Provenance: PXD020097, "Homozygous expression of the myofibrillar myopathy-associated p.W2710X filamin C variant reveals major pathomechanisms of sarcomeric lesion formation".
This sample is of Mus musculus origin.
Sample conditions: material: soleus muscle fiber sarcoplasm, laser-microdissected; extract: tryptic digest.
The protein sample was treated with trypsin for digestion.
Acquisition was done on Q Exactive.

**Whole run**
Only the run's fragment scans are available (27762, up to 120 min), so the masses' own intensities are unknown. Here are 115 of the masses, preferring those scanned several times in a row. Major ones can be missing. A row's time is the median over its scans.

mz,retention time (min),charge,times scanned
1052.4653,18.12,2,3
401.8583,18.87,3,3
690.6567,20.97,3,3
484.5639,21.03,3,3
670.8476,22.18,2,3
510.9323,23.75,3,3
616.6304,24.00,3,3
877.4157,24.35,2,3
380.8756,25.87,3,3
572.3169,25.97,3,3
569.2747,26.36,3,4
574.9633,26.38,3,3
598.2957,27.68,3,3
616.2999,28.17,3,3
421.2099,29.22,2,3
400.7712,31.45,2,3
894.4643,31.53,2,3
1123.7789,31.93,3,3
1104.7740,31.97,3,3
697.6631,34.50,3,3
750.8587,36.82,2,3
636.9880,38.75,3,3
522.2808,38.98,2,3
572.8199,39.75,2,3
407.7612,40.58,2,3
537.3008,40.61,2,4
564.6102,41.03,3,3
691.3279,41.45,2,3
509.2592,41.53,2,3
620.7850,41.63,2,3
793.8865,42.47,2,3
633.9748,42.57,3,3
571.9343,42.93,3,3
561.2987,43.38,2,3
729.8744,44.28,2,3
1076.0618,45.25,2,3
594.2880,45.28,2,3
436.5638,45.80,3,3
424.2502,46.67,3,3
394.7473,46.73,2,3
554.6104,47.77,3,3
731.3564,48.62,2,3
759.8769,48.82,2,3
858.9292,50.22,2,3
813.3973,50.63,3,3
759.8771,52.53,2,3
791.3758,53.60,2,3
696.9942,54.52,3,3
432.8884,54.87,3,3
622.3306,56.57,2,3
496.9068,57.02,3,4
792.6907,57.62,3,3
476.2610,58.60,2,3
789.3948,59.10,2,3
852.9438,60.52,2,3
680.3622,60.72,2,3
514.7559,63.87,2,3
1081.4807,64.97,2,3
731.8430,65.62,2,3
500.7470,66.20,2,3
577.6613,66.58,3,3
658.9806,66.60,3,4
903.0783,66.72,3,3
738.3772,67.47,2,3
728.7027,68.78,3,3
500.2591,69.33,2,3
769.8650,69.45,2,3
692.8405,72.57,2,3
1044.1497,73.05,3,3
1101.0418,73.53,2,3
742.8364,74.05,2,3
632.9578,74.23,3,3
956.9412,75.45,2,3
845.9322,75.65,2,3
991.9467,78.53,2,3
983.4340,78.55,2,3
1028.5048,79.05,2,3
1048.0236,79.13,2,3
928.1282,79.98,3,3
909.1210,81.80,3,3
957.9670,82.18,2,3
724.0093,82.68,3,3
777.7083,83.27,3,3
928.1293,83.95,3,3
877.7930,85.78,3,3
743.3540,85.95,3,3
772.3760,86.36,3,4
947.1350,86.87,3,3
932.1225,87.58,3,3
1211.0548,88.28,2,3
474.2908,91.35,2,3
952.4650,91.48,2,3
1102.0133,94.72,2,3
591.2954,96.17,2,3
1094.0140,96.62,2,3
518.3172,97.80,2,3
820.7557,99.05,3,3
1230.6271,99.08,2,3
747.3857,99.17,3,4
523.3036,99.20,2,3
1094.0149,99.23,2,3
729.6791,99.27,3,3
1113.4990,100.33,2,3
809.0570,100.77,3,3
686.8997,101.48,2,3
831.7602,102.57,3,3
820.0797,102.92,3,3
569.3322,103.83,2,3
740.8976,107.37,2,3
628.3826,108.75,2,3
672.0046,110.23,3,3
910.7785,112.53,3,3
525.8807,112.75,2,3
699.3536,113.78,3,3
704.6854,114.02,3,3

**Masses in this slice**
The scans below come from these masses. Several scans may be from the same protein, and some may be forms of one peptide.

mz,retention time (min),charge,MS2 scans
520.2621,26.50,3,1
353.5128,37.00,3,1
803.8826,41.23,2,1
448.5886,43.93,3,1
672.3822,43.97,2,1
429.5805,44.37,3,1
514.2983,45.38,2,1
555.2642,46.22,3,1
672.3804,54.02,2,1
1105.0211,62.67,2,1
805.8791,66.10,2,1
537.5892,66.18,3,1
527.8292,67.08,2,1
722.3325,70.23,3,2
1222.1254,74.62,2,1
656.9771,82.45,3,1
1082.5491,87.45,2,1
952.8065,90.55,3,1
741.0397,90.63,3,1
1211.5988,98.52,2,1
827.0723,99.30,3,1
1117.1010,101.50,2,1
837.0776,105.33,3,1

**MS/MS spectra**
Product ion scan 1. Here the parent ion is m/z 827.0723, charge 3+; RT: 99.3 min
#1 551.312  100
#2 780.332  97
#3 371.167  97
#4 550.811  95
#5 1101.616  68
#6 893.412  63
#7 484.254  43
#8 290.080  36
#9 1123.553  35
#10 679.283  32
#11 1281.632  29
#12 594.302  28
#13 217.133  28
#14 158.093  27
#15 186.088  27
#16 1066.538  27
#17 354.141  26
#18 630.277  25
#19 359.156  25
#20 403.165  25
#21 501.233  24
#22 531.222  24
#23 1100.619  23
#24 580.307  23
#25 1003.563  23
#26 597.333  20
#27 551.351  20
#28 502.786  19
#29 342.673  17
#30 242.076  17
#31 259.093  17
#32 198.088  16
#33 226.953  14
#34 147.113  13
Candidate: [Carbamidomethyl]-GANALLQC[Carbamidomethyl]EIAGTGPFEVNWFK
Match confidence: unlikely
Other candidates: nothing close
Source protein: Titin (Ttn, A2ASS6), if the peptide is right
Fragment matches:
147.113	y1
158.093	a2
186.088	b2
354.141	b4-NH3
371.167	b4
403.165	internal C[Carbamidomethyl]EI
484.254	b5
531.222	internal LQC[Carbamidomethyl]E
580.307	b6-NH3
594.302	y4
597.333	b6
1066.538	y8
1123.553	y9
1281.632	y11

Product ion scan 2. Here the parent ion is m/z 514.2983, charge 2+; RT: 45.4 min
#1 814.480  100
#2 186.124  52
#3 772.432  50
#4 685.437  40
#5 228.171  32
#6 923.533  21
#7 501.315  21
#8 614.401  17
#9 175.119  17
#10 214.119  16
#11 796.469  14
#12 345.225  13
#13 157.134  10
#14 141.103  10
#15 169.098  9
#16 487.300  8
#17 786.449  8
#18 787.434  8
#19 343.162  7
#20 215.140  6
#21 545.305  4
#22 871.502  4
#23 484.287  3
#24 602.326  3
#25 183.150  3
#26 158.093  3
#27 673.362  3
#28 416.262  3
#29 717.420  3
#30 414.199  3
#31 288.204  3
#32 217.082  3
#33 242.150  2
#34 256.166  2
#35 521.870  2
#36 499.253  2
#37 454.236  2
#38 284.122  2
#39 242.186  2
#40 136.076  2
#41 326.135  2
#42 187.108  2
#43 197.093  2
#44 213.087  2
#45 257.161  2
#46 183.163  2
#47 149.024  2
Candidate: NVEAIK[Formyl]GLR
Match confidence: probable
Other candidates: nothing close
Source protein: Myosin-1 (Myh1, Q5SX40)
Fragment matches:
158.093	y1-NH3
175.119	y1
186.124	a2
197.093	b2-NH3
214.119	b2
288.204	y2
326.135	b3-NH3
343.162	b3
345.225	y3
414.199	b4
484.287	y4-NH3
501.315	y4
614.401	y5
685.437	y6
796.469	y7-H2O
814.480	y7

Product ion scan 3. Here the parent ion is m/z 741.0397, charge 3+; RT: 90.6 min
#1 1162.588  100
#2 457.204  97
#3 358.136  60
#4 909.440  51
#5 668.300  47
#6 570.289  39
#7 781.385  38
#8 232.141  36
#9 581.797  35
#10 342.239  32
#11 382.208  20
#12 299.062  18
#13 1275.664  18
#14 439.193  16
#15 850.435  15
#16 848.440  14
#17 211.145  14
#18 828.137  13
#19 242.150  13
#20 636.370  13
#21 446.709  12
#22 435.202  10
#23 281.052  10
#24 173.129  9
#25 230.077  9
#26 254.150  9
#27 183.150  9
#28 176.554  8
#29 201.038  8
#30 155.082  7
Candidate: [Carbamidomethyl]-DGQVISTSTLPGVQISFSDGR
Match confidence: likely
Other candidates: nothing close
Source protein: Titin (Ttn, A2ASS6), if the peptide is right
Fragment matches:
155.082	internal PG
183.150	internal LP-CO
211.145	internal LP
230.077	b2
232.141	y2
242.150	internal QI
254.150	internal PGV
358.136	b3
382.208	internal PGVQ
439.193	b4-H2O
446.709	y8-NH3^2
457.204	b4
570.289	b5
581.797	y11^2
668.300	y6
781.385	y7
909.440	y8
1162.588	y11
1275.664	y12

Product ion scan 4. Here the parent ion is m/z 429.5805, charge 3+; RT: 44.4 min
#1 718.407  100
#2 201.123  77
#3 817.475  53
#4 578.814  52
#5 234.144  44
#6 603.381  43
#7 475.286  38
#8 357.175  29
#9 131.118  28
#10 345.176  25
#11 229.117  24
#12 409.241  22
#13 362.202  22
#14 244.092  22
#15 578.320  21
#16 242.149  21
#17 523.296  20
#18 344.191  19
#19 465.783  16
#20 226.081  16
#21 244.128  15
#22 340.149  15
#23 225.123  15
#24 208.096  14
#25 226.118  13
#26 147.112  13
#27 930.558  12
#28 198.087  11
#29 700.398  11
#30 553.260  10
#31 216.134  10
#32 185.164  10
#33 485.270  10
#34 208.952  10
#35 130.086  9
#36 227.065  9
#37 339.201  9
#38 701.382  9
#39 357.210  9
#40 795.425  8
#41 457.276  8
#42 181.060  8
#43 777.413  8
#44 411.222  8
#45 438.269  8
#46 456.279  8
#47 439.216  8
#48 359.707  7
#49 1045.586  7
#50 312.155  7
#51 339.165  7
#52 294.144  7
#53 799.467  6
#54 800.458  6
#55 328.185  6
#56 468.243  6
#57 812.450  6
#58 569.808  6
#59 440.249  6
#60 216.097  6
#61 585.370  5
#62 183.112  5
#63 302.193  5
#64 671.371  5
Candidate: LQDLVDKLQSK
Match confidence: confident
Other candidates: nothing close
Source protein: Myosin-1 (Myh1, Q5SX40)
Fragment matches:
130.086	y1-NH3
147.112	y1
198.087	internal QS-H2O
201.123	internal DL-CO
216.097	internal QS
216.134	y2-H2O
225.123	b2-NH3
229.117	internal DL
234.144	y2
242.149	b2
244.092	internal QD
244.128	internal DK
302.193	y5^2
328.185	internal DLV
339.165	b3-H2O
340.149	b3-NH3
344.191	y3-H2O
345.176	y3-NH3
357.175	b3
357.210	internal DKL
359.707	y6^2
362.202	y3
409.241	y7^2
456.279	internal LVDK
457.276	y4-H2O
465.783	y8^2
475.286	y4
485.270	internal DKLQ
523.296	y9^2
578.320	y10-H2O^2
578.814	y10-NH3^2
585.370	y5-H2O
603.381	y5
700.398	y6-H2O
701.382	y6-NH3
718.407	y6
795.425	b7-NH3
799.467	y7-H2O
812.450	b7
817.475	y7
930.558	y8
1045.586	y9

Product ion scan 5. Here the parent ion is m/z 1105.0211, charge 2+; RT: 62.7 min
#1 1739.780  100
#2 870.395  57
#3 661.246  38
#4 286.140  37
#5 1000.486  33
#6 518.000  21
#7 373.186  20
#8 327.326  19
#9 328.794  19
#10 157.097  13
Candidate: VGEIAPGFAYSEYEKEYEK
Match confidence: possible
Other candidates: nothing close
Source protein: Titin (Ttn, A2ASS6), if the peptide is right
Fragment matches:
157.097	b2
286.140	b3
373.186	internal APGF
870.395	y14^2
1739.780	y14

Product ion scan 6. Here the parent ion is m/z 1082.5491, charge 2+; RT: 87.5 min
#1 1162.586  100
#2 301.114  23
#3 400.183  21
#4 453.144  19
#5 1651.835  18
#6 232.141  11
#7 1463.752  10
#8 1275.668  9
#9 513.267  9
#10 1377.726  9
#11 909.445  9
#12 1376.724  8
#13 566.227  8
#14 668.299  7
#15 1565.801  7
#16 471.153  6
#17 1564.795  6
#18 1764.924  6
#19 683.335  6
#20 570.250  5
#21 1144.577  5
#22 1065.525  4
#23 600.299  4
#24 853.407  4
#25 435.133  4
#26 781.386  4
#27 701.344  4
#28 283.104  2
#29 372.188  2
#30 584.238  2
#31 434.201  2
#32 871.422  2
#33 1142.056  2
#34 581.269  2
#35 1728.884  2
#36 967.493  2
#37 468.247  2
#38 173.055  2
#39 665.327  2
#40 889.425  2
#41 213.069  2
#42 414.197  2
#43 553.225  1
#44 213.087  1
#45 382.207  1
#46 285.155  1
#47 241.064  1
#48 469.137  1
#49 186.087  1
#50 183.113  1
Candidate: DGQVISTSTLPGVQISFSDGR
Match confidence: confident
Other candidates: nothing close
Source protein: Titin (Ttn, A2ASS6)
Fragment matches:
173.055	b2
186.087	internal GQ
232.141	y2
283.104	b3-H2O
285.155	internal GQV
301.114	b3
372.188	a4
382.207	internal PGVQ
400.183	b4
434.201	y4
513.267	b5
581.269	y5
600.299	b6
668.299	y6
683.335	b7-H2O
701.344	b7
781.386	y7
871.422	b9-H2O
889.425	b9
909.445	y8
1065.525	y10
1144.577	y11-H2O
1162.586	y11
1275.668	y12
1376.724	y13
1377.726	y13 M+1
1463.752	y14
1564.795	y15
1565.801	b16-H2O
1651.835	y16
1764.924	y17

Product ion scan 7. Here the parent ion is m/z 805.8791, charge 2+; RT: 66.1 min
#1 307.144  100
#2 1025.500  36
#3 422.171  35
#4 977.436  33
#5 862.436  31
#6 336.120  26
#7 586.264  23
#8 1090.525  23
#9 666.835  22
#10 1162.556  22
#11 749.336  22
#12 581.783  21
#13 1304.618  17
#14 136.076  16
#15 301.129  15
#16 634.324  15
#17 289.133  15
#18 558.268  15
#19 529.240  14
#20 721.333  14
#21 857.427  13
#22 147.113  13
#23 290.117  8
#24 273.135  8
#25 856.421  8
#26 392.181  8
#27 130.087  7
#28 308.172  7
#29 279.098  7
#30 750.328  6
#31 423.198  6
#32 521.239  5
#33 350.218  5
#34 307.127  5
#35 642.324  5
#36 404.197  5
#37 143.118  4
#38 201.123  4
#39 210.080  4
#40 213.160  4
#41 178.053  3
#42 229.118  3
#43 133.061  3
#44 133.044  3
Candidate: YDGIHYLDIVDC[Carbamidomethyl]K
Match confidence: confident
Other candidates: nothing close
Source protein: Titin (Ttn, A2ASS6)
Fragment matches:
130.087	y1-NH3
133.044	imm C(cam)
136.076	imm Y
147.113	y1
201.123	internal LD-CO
213.160	internal IV
229.118	internal LD
273.135	internal HY-CO
279.098	b2
289.133	y2-H2O
290.117	y2-NH3
301.129	internal HY
307.144	y2
308.172	internal GIH
336.120	b3
392.181	internal YLD
422.171	y3
423.198	internal DGIH
521.239	y4
529.240	internal HYLD
558.268	a5
581.783	y9^2
586.264	b5
634.324	y5
666.835	y11^2
862.436	y7
977.436	b8
1025.500	y8
1090.525	b9
1162.556	y9
1304.618	b11

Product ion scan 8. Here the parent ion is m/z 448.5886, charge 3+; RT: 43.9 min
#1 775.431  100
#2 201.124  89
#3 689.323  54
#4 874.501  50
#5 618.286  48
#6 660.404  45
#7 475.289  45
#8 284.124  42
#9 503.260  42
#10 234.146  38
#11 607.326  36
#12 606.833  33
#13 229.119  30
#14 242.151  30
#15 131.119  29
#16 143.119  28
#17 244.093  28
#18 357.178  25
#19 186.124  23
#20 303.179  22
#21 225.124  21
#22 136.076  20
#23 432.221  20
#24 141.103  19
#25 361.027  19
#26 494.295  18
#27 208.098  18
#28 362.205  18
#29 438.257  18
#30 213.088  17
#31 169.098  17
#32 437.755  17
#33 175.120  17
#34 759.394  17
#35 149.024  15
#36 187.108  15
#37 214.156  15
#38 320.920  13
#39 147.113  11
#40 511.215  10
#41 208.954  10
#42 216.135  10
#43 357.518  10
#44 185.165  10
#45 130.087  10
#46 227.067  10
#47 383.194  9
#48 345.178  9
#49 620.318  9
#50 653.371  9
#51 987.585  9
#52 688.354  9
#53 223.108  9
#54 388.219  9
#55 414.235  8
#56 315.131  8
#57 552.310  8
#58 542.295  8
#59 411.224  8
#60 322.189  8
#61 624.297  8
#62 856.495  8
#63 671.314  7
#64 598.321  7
Compared with scan 4, the neutral mass is about 57.02 Da heavier. The peaks in common include scan 4's b2, b3, y1, y2, y3 and y4. Moved by the same mass, divided by the ion's charge: that scan's y5 to 660.404, y6 to 775.431, y6^2 to 388.219, y7 to 874.501, y7^2 to 437.755.
Candidate: LQDLVDK[Carbamidomethyl]LQSK
Match confidence: probable
Other candidates: nothing close
Source protein: Myosin-1 (Myh1, Q5SX40)
Fragment matches:
130.087	y1-NH3
147.113	y1
201.124	internal DL-CO
214.156	a2
216.135	y2-H2O
225.124	b2-NH3
229.119	internal DL
234.146	y2
242.151	b2
244.093	internal QD
345.178	y3-NH3
357.178	b3
362.205	y3
388.219	y6^2
414.235	internal DK[Carbamidomethyl]L
437.755	y7^2
438.257	y7^2 M+1
475.289	y4
494.295	y8^2
542.295	internal DK[Carbamidomethyl]LQ
606.833	y10-H2O^2
607.326	y10-NH3^2
660.404	y5
775.431	y6
856.495	y7-H2O
874.501	y7
987.585	y8

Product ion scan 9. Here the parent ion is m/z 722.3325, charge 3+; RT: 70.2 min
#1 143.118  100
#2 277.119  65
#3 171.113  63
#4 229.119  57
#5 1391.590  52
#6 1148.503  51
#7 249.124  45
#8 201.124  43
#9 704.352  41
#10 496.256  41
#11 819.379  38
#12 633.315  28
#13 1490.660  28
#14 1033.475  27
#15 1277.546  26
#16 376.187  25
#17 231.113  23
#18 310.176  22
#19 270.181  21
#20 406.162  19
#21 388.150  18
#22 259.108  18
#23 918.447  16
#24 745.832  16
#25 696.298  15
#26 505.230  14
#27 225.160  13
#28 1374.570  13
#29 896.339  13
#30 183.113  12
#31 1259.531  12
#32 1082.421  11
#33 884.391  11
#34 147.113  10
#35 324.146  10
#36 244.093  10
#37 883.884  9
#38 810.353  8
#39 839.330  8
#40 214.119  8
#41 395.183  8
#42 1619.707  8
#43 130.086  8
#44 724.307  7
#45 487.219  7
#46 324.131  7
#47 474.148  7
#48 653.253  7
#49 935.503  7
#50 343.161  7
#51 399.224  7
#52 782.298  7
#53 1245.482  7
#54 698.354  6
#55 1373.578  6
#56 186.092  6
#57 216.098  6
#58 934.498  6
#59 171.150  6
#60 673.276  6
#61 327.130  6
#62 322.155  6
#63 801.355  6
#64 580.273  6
Candidate: AVVEFEVNEDDVDAHWYK
Match confidence: confident
Other candidates: nothing close
Source protein: Titin (Ttn, A2ASS6)
Fragment matches:
130.086	y1-NH3
143.118	a2
147.113	y1
171.113	b2
201.124	internal VE-CO
214.119	internal VN
216.098	internal NE-CO
229.119	internal VE
244.093	internal NE
249.124	internal EF-CO
259.108	internal EF-H2O
270.181	b3
277.119	internal EF
310.176	y2
324.131	internal DAH
324.146	internal HW
343.161	internal EVN
376.187	internal VEF
388.150	internal EFE-H2O
395.183	internal AHW
399.224	b4
406.162	internal EFE
474.148	internal NEDD
496.256	y3
505.230	internal VEFE
633.315	y4
696.298	y11^2
704.352	y5
745.832	y12^2
810.353	y13^2
819.379	y6
883.884	y14^2
884.391	y14^2 M+1
918.447	y7
1033.475	y8
1148.503	y9
1259.531	y10-H2O
1277.546	y10
1373.578	y11-H2O
1374.570	y11-NH3
1391.590	y11
1490.660	y12
1619.707	y13

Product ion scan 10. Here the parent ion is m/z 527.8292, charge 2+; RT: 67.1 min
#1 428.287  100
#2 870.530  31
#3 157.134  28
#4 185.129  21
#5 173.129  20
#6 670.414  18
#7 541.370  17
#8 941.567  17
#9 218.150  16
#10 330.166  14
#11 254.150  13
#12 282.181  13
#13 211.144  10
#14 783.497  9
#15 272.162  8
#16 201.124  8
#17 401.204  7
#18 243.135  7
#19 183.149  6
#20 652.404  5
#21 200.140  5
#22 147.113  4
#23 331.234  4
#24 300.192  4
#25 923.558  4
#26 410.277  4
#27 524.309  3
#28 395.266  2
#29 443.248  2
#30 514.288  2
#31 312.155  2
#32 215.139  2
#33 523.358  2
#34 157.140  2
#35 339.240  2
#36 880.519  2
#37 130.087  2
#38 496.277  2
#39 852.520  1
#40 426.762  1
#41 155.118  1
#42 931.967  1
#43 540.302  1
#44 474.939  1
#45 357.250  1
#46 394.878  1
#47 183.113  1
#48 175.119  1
Candidate: IASLEIPLAK
Match confidence: confident
Other candidates: nothing close
Source protein: Titin (Ttn, A2ASS6)
Fragment matches:
130.087	y1-NH3
147.113	y1
157.134	a2
183.149	internal IP-CO
185.129	b2
200.140	y2-H2O
201.124	y2-NH3
211.144	internal IP
215.139	internal LE-CO
218.150	y2
243.135	internal LE
254.150	b3-H2O
272.162	b3
282.181	internal PLA
312.155	internal SLE-H2O
330.166	internal SLE
331.234	y3
395.266	internal IPLA
401.204	internal ASLE
410.277	y4-H2O
426.762	y8-H2O^2
428.287	y4
443.248	internal SLEI
496.277	b5-H2O
514.288	b5
541.370	y5
652.404	y6-H2O
670.414	y6
783.497	y7
852.520	y8-H2O
870.530	y8
923.558	y9-H2O
941.567	y9

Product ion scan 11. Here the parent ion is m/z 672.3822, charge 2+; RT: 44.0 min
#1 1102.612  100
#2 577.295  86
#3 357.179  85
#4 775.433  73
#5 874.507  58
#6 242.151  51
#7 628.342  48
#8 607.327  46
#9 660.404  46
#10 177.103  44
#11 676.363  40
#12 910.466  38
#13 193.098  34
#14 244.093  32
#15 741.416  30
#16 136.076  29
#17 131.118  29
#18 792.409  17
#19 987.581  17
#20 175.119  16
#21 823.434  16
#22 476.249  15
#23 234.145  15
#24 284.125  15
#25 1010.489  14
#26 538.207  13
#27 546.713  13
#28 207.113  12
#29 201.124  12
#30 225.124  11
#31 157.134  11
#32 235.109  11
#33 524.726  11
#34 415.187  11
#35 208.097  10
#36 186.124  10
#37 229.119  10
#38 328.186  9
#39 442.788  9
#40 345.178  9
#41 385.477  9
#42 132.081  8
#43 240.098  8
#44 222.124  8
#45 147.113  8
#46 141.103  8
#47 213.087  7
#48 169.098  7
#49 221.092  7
Same neutral mass as scan 8, in a different charge state and at about the same time. Shared peaks include that scan's b2, b3, y1, y2, y5, y6, y7 and y8.
Candidate: LQDLVDK[Carbamidomethyl]LQSK
Match confidence: likely
Other candidates: nothing close
Source protein: Myosin-1 (Myh1, Q5SX40), if the peptide is right
Fragment matches:
147.113	y1
201.124	internal DL-CO
225.124	b2-NH3
229.119	internal DL
234.145	y2
242.151	b2
244.093	internal QD
328.186	internal DLV
345.178	y3-NH3
357.179	b3
607.327	y10-NH3^2
660.404	y5
775.433	y6
874.507	y7
987.581	y8
1102.612	y9

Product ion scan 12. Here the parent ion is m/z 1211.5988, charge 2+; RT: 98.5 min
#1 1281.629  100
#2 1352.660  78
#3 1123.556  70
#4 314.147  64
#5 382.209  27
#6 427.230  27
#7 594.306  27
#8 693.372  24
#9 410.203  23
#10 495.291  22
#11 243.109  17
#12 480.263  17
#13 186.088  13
Candidate: GANALLQC[Carbamidomethyl]EIAGTGPFEVNWFK
Match confidence: probable
Other candidates: nothing close
Source protein: Titin (Ttn, A2ASS6)
Fragment matches:
186.088	internal AN
243.109	b3
314.147	b4
410.203	b5-NH3
427.230	b5
480.263	y3
594.306	y4
693.372	y5
1123.556	y9
1281.629	y11
1352.660	y12

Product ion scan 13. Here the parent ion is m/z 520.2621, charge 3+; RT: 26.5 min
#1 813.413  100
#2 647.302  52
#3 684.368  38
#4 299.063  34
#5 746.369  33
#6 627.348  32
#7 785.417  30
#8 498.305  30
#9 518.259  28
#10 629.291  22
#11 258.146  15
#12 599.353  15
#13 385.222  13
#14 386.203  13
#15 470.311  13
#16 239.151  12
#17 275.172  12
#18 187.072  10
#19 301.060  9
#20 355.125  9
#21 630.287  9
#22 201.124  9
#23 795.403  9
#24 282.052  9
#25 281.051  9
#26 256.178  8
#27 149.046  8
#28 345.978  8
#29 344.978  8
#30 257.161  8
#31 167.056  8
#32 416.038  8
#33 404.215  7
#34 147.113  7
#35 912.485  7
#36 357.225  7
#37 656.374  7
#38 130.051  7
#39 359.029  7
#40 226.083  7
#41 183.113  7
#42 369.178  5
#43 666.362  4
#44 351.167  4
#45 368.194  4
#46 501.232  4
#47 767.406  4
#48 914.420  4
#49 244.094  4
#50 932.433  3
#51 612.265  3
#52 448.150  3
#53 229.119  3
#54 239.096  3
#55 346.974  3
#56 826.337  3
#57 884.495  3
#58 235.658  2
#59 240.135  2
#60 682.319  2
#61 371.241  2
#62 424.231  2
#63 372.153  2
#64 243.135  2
Candidate: VRELEGEVENEQK
Match confidence: confident
Other candidates: nothing close
Source protein: Myosin-1 (Myh1, Q5SX40) (or a close relative)
Fragment matches:
147.113	y1
187.072	internal EG
201.124	internal EV-CO
226.083	internal EN-H2O
229.119	internal EV
239.151	b2-NH3
243.135	internal EL
244.094	internal EN
256.178	b2
257.161	y2-H2O
258.146	y2-NH3
275.172	y2
357.225	a3
368.194	b3-NH3
372.153	internal NEQ
385.222	b3
386.203	y3-H2O
404.215	y3
470.311	a4
498.305	b4
501.232	y4-NH3
518.259	y4
599.353	a5
627.348	b5
629.291	y5-H2O
647.302	y5
656.374	a6
666.362	b6-H2O
684.368	b6
746.369	y6
785.417	a7
795.403	b7-H2O
813.413	b7
912.485	b8
914.420	y8-H2O
932.433	y8

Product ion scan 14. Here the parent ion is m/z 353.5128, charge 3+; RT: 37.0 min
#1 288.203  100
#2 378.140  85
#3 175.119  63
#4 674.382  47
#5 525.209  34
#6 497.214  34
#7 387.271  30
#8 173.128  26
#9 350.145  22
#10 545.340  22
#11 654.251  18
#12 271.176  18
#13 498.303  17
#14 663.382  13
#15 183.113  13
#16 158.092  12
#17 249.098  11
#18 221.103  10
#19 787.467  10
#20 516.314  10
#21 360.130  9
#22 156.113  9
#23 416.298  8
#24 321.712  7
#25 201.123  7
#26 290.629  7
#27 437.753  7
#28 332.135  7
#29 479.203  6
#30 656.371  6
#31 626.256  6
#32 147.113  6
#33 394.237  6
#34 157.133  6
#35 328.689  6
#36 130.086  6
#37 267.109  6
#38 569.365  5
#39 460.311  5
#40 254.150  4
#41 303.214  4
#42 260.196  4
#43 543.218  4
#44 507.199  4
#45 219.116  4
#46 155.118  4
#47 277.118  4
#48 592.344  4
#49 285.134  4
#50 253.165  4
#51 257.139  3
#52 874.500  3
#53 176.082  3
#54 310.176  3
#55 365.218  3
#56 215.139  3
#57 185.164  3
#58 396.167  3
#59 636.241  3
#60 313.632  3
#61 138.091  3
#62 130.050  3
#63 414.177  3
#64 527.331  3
Candidate: EEHFEVLR
Match confidence: probable
Other candidates: nothing close
Source protein: Titin (Ttn, A2ASS6)
Fragment matches:
158.092	y1-NH3
175.119	y1
249.098	internal EH-H2O
257.139	internal HF-CO
267.109	internal EH
271.176	y2-NH3
277.118	internal FE
285.134	internal HF
288.203	y2
378.140	b3-H2O
387.271	y3
396.167	internal EHF-H2O
414.177	internal EHF
498.303	y4-H2O
516.314	y4
525.209	b4-H2O
543.218	b4
654.251	b5-H2O
663.382	y5

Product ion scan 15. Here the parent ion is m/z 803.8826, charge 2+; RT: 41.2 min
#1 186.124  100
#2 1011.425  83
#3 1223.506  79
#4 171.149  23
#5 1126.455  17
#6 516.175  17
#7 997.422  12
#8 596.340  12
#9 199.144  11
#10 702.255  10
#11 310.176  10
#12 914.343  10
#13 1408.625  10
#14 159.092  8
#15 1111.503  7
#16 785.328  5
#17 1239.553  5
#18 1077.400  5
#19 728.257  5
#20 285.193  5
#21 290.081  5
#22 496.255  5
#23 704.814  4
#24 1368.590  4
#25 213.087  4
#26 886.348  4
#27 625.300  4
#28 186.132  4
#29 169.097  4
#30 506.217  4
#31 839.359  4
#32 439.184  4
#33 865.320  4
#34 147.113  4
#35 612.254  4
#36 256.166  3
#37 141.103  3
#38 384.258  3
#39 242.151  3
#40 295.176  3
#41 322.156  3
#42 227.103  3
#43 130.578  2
Candidate: VVGKPDPEC[Carbamidomethyl]EWYK
Match confidence: confident
Other candidates: nothing close
Source protein: Titin (Ttn, A2ASS6)
Fragment matches:
147.113	y1
159.092	imm W
171.149	a2
186.124	internal GK
199.144	b2
213.087	internal PD
227.103	internal PE
256.166	b3
285.193	internal VGK
290.081	internal EC[Carbamidomethyl]
310.176	y2
384.258	b4
439.184	internal PDPE
496.255	y3
506.217	y7^2
516.175	internal PEC[Carbamidomethyl]E
596.340	b6
612.254	y9^2
625.300	y4
702.255	internal PEC[Carbamidomethyl]EW
704.814	y11^2
728.257	internal PDPEC[Carbamidomethyl]E
785.328	y5
865.320	internal PEC[Carbamidomethyl]EWY
1011.425	y7
1111.503	b10
1126.455	y8
1223.506	y9
1408.625	y11

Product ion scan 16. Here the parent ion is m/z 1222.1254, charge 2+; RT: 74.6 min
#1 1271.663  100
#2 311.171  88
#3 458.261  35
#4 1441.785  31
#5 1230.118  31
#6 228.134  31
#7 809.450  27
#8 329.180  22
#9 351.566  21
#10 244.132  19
Candidate: NLTVTETQDAVFSVELTHPDVK
Match confidence: probable
Other candidates: nothing close
Source protein: Titin (Ttn, A2ASS6)
Fragment matches:
228.134	b2
311.171	b3-H2O
329.180	b3
458.261	y4
809.450	y7
1271.663	y11

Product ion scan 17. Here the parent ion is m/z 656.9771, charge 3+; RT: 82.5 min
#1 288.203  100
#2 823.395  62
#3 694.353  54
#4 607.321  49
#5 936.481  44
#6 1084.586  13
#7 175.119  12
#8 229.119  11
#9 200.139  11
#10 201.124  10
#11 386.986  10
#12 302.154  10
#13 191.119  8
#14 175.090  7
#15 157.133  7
Candidate: MAVDISESEAIESGFDIR
Match confidence: probable
Other candidates: nothing close
Source protein: Titin (Ttn, A2ASS6)
Fragment matches:
175.090	a2
175.119	y1
201.124	internal IS
229.119	internal DI
288.203	y2
302.154	b3
607.321	y5
694.353	y6
823.395	y7
936.481	y8

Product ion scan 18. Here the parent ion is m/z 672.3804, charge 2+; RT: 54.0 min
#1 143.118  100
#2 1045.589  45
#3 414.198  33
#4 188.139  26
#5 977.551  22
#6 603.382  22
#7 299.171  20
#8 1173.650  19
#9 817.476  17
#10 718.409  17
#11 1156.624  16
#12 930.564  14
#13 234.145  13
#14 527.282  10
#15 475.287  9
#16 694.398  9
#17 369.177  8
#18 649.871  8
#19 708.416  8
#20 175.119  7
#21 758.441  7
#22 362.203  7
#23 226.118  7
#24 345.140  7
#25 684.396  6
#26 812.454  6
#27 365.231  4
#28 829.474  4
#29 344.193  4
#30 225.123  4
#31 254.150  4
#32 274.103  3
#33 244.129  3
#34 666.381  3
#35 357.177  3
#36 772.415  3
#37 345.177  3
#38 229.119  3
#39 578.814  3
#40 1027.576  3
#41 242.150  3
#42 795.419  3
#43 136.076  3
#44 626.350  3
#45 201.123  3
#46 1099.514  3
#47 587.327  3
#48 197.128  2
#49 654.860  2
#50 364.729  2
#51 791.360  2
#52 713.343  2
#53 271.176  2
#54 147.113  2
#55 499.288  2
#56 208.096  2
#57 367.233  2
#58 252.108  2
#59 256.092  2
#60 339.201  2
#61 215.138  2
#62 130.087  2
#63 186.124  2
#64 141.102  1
The same neutral mass as scan 8, at another charge, but 10 min later. A modification may sit on another residue here, which would move the fragments between the two sites. Recurring here: that scan's y1, y2, y3 and y4.
Candidate: [Carbamidomethyl]-LQDLVDKLQSK
Match confidence: probable
Other candidates: nothing close
Source protein: Myosin-1 (Myh1, Q5SX40)
Fragment matches:
130.087	y1-NH3
143.118	a1
147.113	y1
201.123	internal DL-CO
229.119	internal DL
234.145	y2
242.150	internal LQ
244.129	internal DK
271.176	a2
299.171	b2
344.193	y3-H2O
345.177	y3-NH3
357.177	internal QDL
362.203	y3
414.198	b3
475.287	y4
499.288	a4
527.282	b4
578.814	y10-NH3^2
587.327	y10^2
603.382	y5
626.350	b5
718.409	y6
817.476	y7
930.564	y8
1027.576	y9-H2O
1045.589	y9
1156.624	y10-NH3
1173.650	y10

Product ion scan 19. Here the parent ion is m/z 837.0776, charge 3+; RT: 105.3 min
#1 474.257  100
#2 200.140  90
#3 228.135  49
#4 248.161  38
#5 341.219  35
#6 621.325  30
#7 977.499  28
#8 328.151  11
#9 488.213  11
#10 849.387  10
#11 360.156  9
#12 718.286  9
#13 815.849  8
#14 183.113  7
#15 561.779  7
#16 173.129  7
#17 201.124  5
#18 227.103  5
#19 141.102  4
Candidate: NIIPFDQM[Oxidation]TIDDLNEIFPETK
Match confidence: probable
Other candidates: nothing close
Source protein: ATP synthase peripheral stalk subunit d, mitochondrial (Atp5pd, Q9DCX2)
Fragment matches:
200.140	a2
227.103	internal PE
228.135	b2
248.161	y2
328.151	internal PET
341.219	b3
360.156	internal PFD
474.257	y4
488.213	internal PFDQ
621.325	y5
977.499	y8

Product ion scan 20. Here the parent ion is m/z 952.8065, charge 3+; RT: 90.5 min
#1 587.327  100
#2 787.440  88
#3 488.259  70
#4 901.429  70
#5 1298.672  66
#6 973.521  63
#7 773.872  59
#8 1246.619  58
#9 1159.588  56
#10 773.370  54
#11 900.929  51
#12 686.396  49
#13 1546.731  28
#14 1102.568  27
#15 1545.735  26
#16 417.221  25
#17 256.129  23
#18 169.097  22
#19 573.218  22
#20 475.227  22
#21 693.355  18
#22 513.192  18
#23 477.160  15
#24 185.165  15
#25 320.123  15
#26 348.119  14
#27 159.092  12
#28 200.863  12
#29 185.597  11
Candidate: EDGTQSLIIVPASPSDSGEWTVVAQNR
Match confidence: probable
Other candidates: nothing close
Source protein: Titin (Ttn, A2ASS6)
Fragment matches:
159.092	imm W
169.097	internal PA
256.129	internal PAS
417.221	y3
488.259	y4
513.192	b5-H2O
573.218	internal PSDSGE
587.327	y5
686.396	y6
773.370	y14^2
773.872	y14^2 M+1
787.440	y7
900.929	y17^2
901.429	y17^2 M+1
973.521	y8
1102.568	y9
1159.588	y10
1246.619	y11
1545.735	y14
1546.731	y14 M+1

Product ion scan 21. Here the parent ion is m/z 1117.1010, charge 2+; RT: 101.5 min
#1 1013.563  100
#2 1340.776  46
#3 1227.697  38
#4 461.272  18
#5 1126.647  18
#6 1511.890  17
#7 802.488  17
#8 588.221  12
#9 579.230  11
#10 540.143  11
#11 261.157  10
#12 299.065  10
Candidate: MSFSNGVAVLTIPDVQISLGGK
Match confidence: probable
Other candidates: nothing close
Source protein: Titin (Ttn, A2ASS6)
Fragment matches:
261.157	y3
461.272	y5
1013.563	y10
1126.647	y11
1227.697	y12
1340.776	y13

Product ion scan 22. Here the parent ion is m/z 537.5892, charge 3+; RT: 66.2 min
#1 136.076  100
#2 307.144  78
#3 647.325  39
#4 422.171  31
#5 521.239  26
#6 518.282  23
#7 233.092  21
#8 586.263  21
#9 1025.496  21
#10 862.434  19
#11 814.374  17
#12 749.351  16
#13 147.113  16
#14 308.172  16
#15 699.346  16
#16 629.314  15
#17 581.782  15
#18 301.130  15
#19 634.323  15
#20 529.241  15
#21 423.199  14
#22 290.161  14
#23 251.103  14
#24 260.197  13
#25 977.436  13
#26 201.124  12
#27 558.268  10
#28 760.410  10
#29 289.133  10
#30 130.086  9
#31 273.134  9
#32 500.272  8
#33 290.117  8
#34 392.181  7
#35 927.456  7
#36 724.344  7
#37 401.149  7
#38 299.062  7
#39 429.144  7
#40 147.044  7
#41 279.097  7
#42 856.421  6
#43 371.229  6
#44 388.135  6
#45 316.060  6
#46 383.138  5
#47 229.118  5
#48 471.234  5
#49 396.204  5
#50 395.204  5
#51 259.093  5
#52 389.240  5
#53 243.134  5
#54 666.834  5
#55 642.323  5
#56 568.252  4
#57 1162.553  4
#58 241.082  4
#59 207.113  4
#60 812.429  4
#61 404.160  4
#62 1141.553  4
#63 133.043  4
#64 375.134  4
Same neutral mass as scan 7, in a different charge state and at about the same time. Shared peaks include that scan's y3, y4, y5, y7, y8, y9, y9^2 and y11^2.
Candidate: YDGIHYLDIVDC[Carbamidomethyl]K
Match confidence: confident
Other candidates: nothing close
Source protein: Titin (Ttn, A2ASS6)
Fragment matches:
130.086	y1-NH3
133.043	imm C(cam)
136.076	imm Y
147.113	y1
201.124	internal LD-CO
229.118	internal LD
251.103	a2
273.134	internal HY-CO
279.097	b2
289.133	y2-H2O
290.117	y2-NH3
301.130	internal HY
307.144	y2
308.172	internal GIH
375.134	internal VDC[Carbamidomethyl]
392.181	internal YLD
404.160	y3-H2O
422.171	y3
423.199	internal DGIH
471.234	internal GIHY
521.239	y4
529.241	internal HYLD
558.268	a5
568.252	b5-H2O
581.782	y9^2
586.263	b5
629.314	y10-H2O^2
634.323	y5
666.834	y11^2
724.344	y12^2
749.351	y6
862.434	y7
977.436	b8
1025.496	y8
1162.553	y9

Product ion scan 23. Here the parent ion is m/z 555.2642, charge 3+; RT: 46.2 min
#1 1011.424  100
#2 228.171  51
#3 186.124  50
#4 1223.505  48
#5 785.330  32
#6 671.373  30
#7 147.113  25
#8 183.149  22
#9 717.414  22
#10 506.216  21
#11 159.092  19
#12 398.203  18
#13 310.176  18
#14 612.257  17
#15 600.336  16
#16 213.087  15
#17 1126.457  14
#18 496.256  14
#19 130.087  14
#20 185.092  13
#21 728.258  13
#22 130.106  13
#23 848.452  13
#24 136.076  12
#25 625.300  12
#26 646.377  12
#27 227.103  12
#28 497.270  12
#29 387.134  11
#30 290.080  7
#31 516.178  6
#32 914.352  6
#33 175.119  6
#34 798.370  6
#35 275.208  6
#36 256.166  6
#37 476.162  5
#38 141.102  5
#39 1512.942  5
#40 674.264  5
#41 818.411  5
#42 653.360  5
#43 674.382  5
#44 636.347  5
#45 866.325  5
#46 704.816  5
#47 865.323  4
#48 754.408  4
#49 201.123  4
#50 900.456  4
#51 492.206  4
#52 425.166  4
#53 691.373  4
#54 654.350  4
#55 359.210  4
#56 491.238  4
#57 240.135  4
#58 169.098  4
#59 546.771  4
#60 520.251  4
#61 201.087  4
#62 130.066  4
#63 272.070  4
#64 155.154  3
Against scan 15, this peptide measures about 57.02 Da heavier. The peaks in common include that scan's y4, y5, y7, y7^2, y8, y9, y9^2 and y11^2. Moved by the same mass: scan 15's b2 to 256.166, b6 to 653.360.
Candidate: [Carbamidomethyl]-VVGKPDPEC[Carbamidomethyl]EWYK
Match confidence: likely
Other candidates: nothing close
Source protein: Titin (Ttn, A2ASS6), if the peptide is right
Fragment matches:
130.087	y1-NH3
136.076	imm Y
147.113	y1
159.092	imm W
185.092	internal PD-CO
186.124	internal GK
213.087	internal PD
227.103	internal PE
228.171	a2
256.166	b2
272.070	internal EC[Carbamidomethyl]-H2O
290.080	internal EC[Carbamidomethyl]
310.176	y2
387.134	internal PEC[Carbamidomethyl]
398.203	internal GKPD
476.162	internal C[Carbamidomethyl]EW
496.256	y3
506.216	y7^2
516.178	internal PEC[Carbamidomethyl]E
520.251	b9^2
612.257	y9^2
625.300	y4
653.360	b6
704.816	y11^2
728.258	internal PDPEC[Carbamidomethyl]E
785.330	y5
865.323	internal PEC[Carbamidomethyl]EWY
866.325	internal PEC[Carbamidomethyl]EWY M+1
1011.424	y7
1126.457	y8
1223.505	y9

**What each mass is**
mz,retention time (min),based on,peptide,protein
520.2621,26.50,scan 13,VRELEGEVENEQK,Myh1 (or a close relative)
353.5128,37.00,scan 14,EEHFEVLR,Ttn
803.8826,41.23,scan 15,VVGKPDPEC[Carbamidomethyl]EWYK,Ttn
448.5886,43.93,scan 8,LQDLVDK[Carbamidomethyl]LQSK,Myh1
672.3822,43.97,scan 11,LQDLVDK[Carbamidomethyl]LQSK (uncertain),"Myh1, if the peptide is right"
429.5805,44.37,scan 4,LQDLVDKLQSK,Myh1
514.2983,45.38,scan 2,NVEAIK[Formyl]GLR,Myh1
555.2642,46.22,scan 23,[Carbamidomethyl]-VVGKPDPEC[Carbamidomethyl]EWYK (uncertain),"Ttn, if the peptide is right"
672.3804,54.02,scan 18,[Carbamidomethyl]-LQDLVDKLQSK,Myh1
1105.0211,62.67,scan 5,VGEIAPGFAYSEYEKEYEK (uncertain),"Ttn, if the peptide is right"
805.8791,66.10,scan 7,YDGIHYLDIVDC[Carbamidomethyl]K,Ttn
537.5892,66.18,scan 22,YDGIHYLDIVDC[Carbamidomethyl]K,Ttn
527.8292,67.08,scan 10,IASLEIPLAK,Ttn
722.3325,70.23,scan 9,AVVEFEVNEDDVDAHWYK,Ttn
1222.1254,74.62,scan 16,NLTVTETQDAVFSVELTHPDVK,Ttn
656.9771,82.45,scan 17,MAVDISESEAIESGFDIR,Ttn
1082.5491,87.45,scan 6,DGQVISTSTLPGVQISFSDGR,Ttn
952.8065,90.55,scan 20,EDGTQSLIIVPASPSDSGEWTVVAQNR,Ttn
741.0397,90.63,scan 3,[Carbamidomethyl]-DGQVISTSTLPGVQISFSDGR (uncertain),"Ttn, if the peptide is right"
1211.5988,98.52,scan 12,GANALLQC[Carbamidomethyl]EIAGTGPFEVNWFK,Ttn
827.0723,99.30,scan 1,[Carbamidomethyl]-GANALLQC[Carbamidomethyl]EIAGTGPFEVNWFK (only a guess),"Ttn, if the peptide is right"
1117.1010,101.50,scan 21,MSFSNGVAVLTIPDVQISLGGK,Ttn
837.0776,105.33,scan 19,NIIPFDQM[Oxidation]TIDDLNEIFPETK,Atp5pd

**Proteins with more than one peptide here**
- Scans 2, 4, 8, 13 and 18: 3 peptides of Myosin-1 (Myh1, Q5SX40). These scans cover residues 1826-1838, 1840-1848 and 1871-1881 of its 1942 residues. 1 of the peptides could also come from a close relative. Scan 11 may belong here too.
- Scans 6, 7, 9, 10, 12, 14, 15, 16, 17, 20, 21 and 22: 11 peptides of Titin (Ttn, A2ASS6). These scans cover residues 42-62, 916-923, 1281-1298, 1515-1541, 1897-1909, 2107-2119, 2721-2742, 3170-3187, 4586-4595, 4733-4754 and 4860-4881 of its 35213 residues. Scans 1, 3, 5 and 23 may belong here too.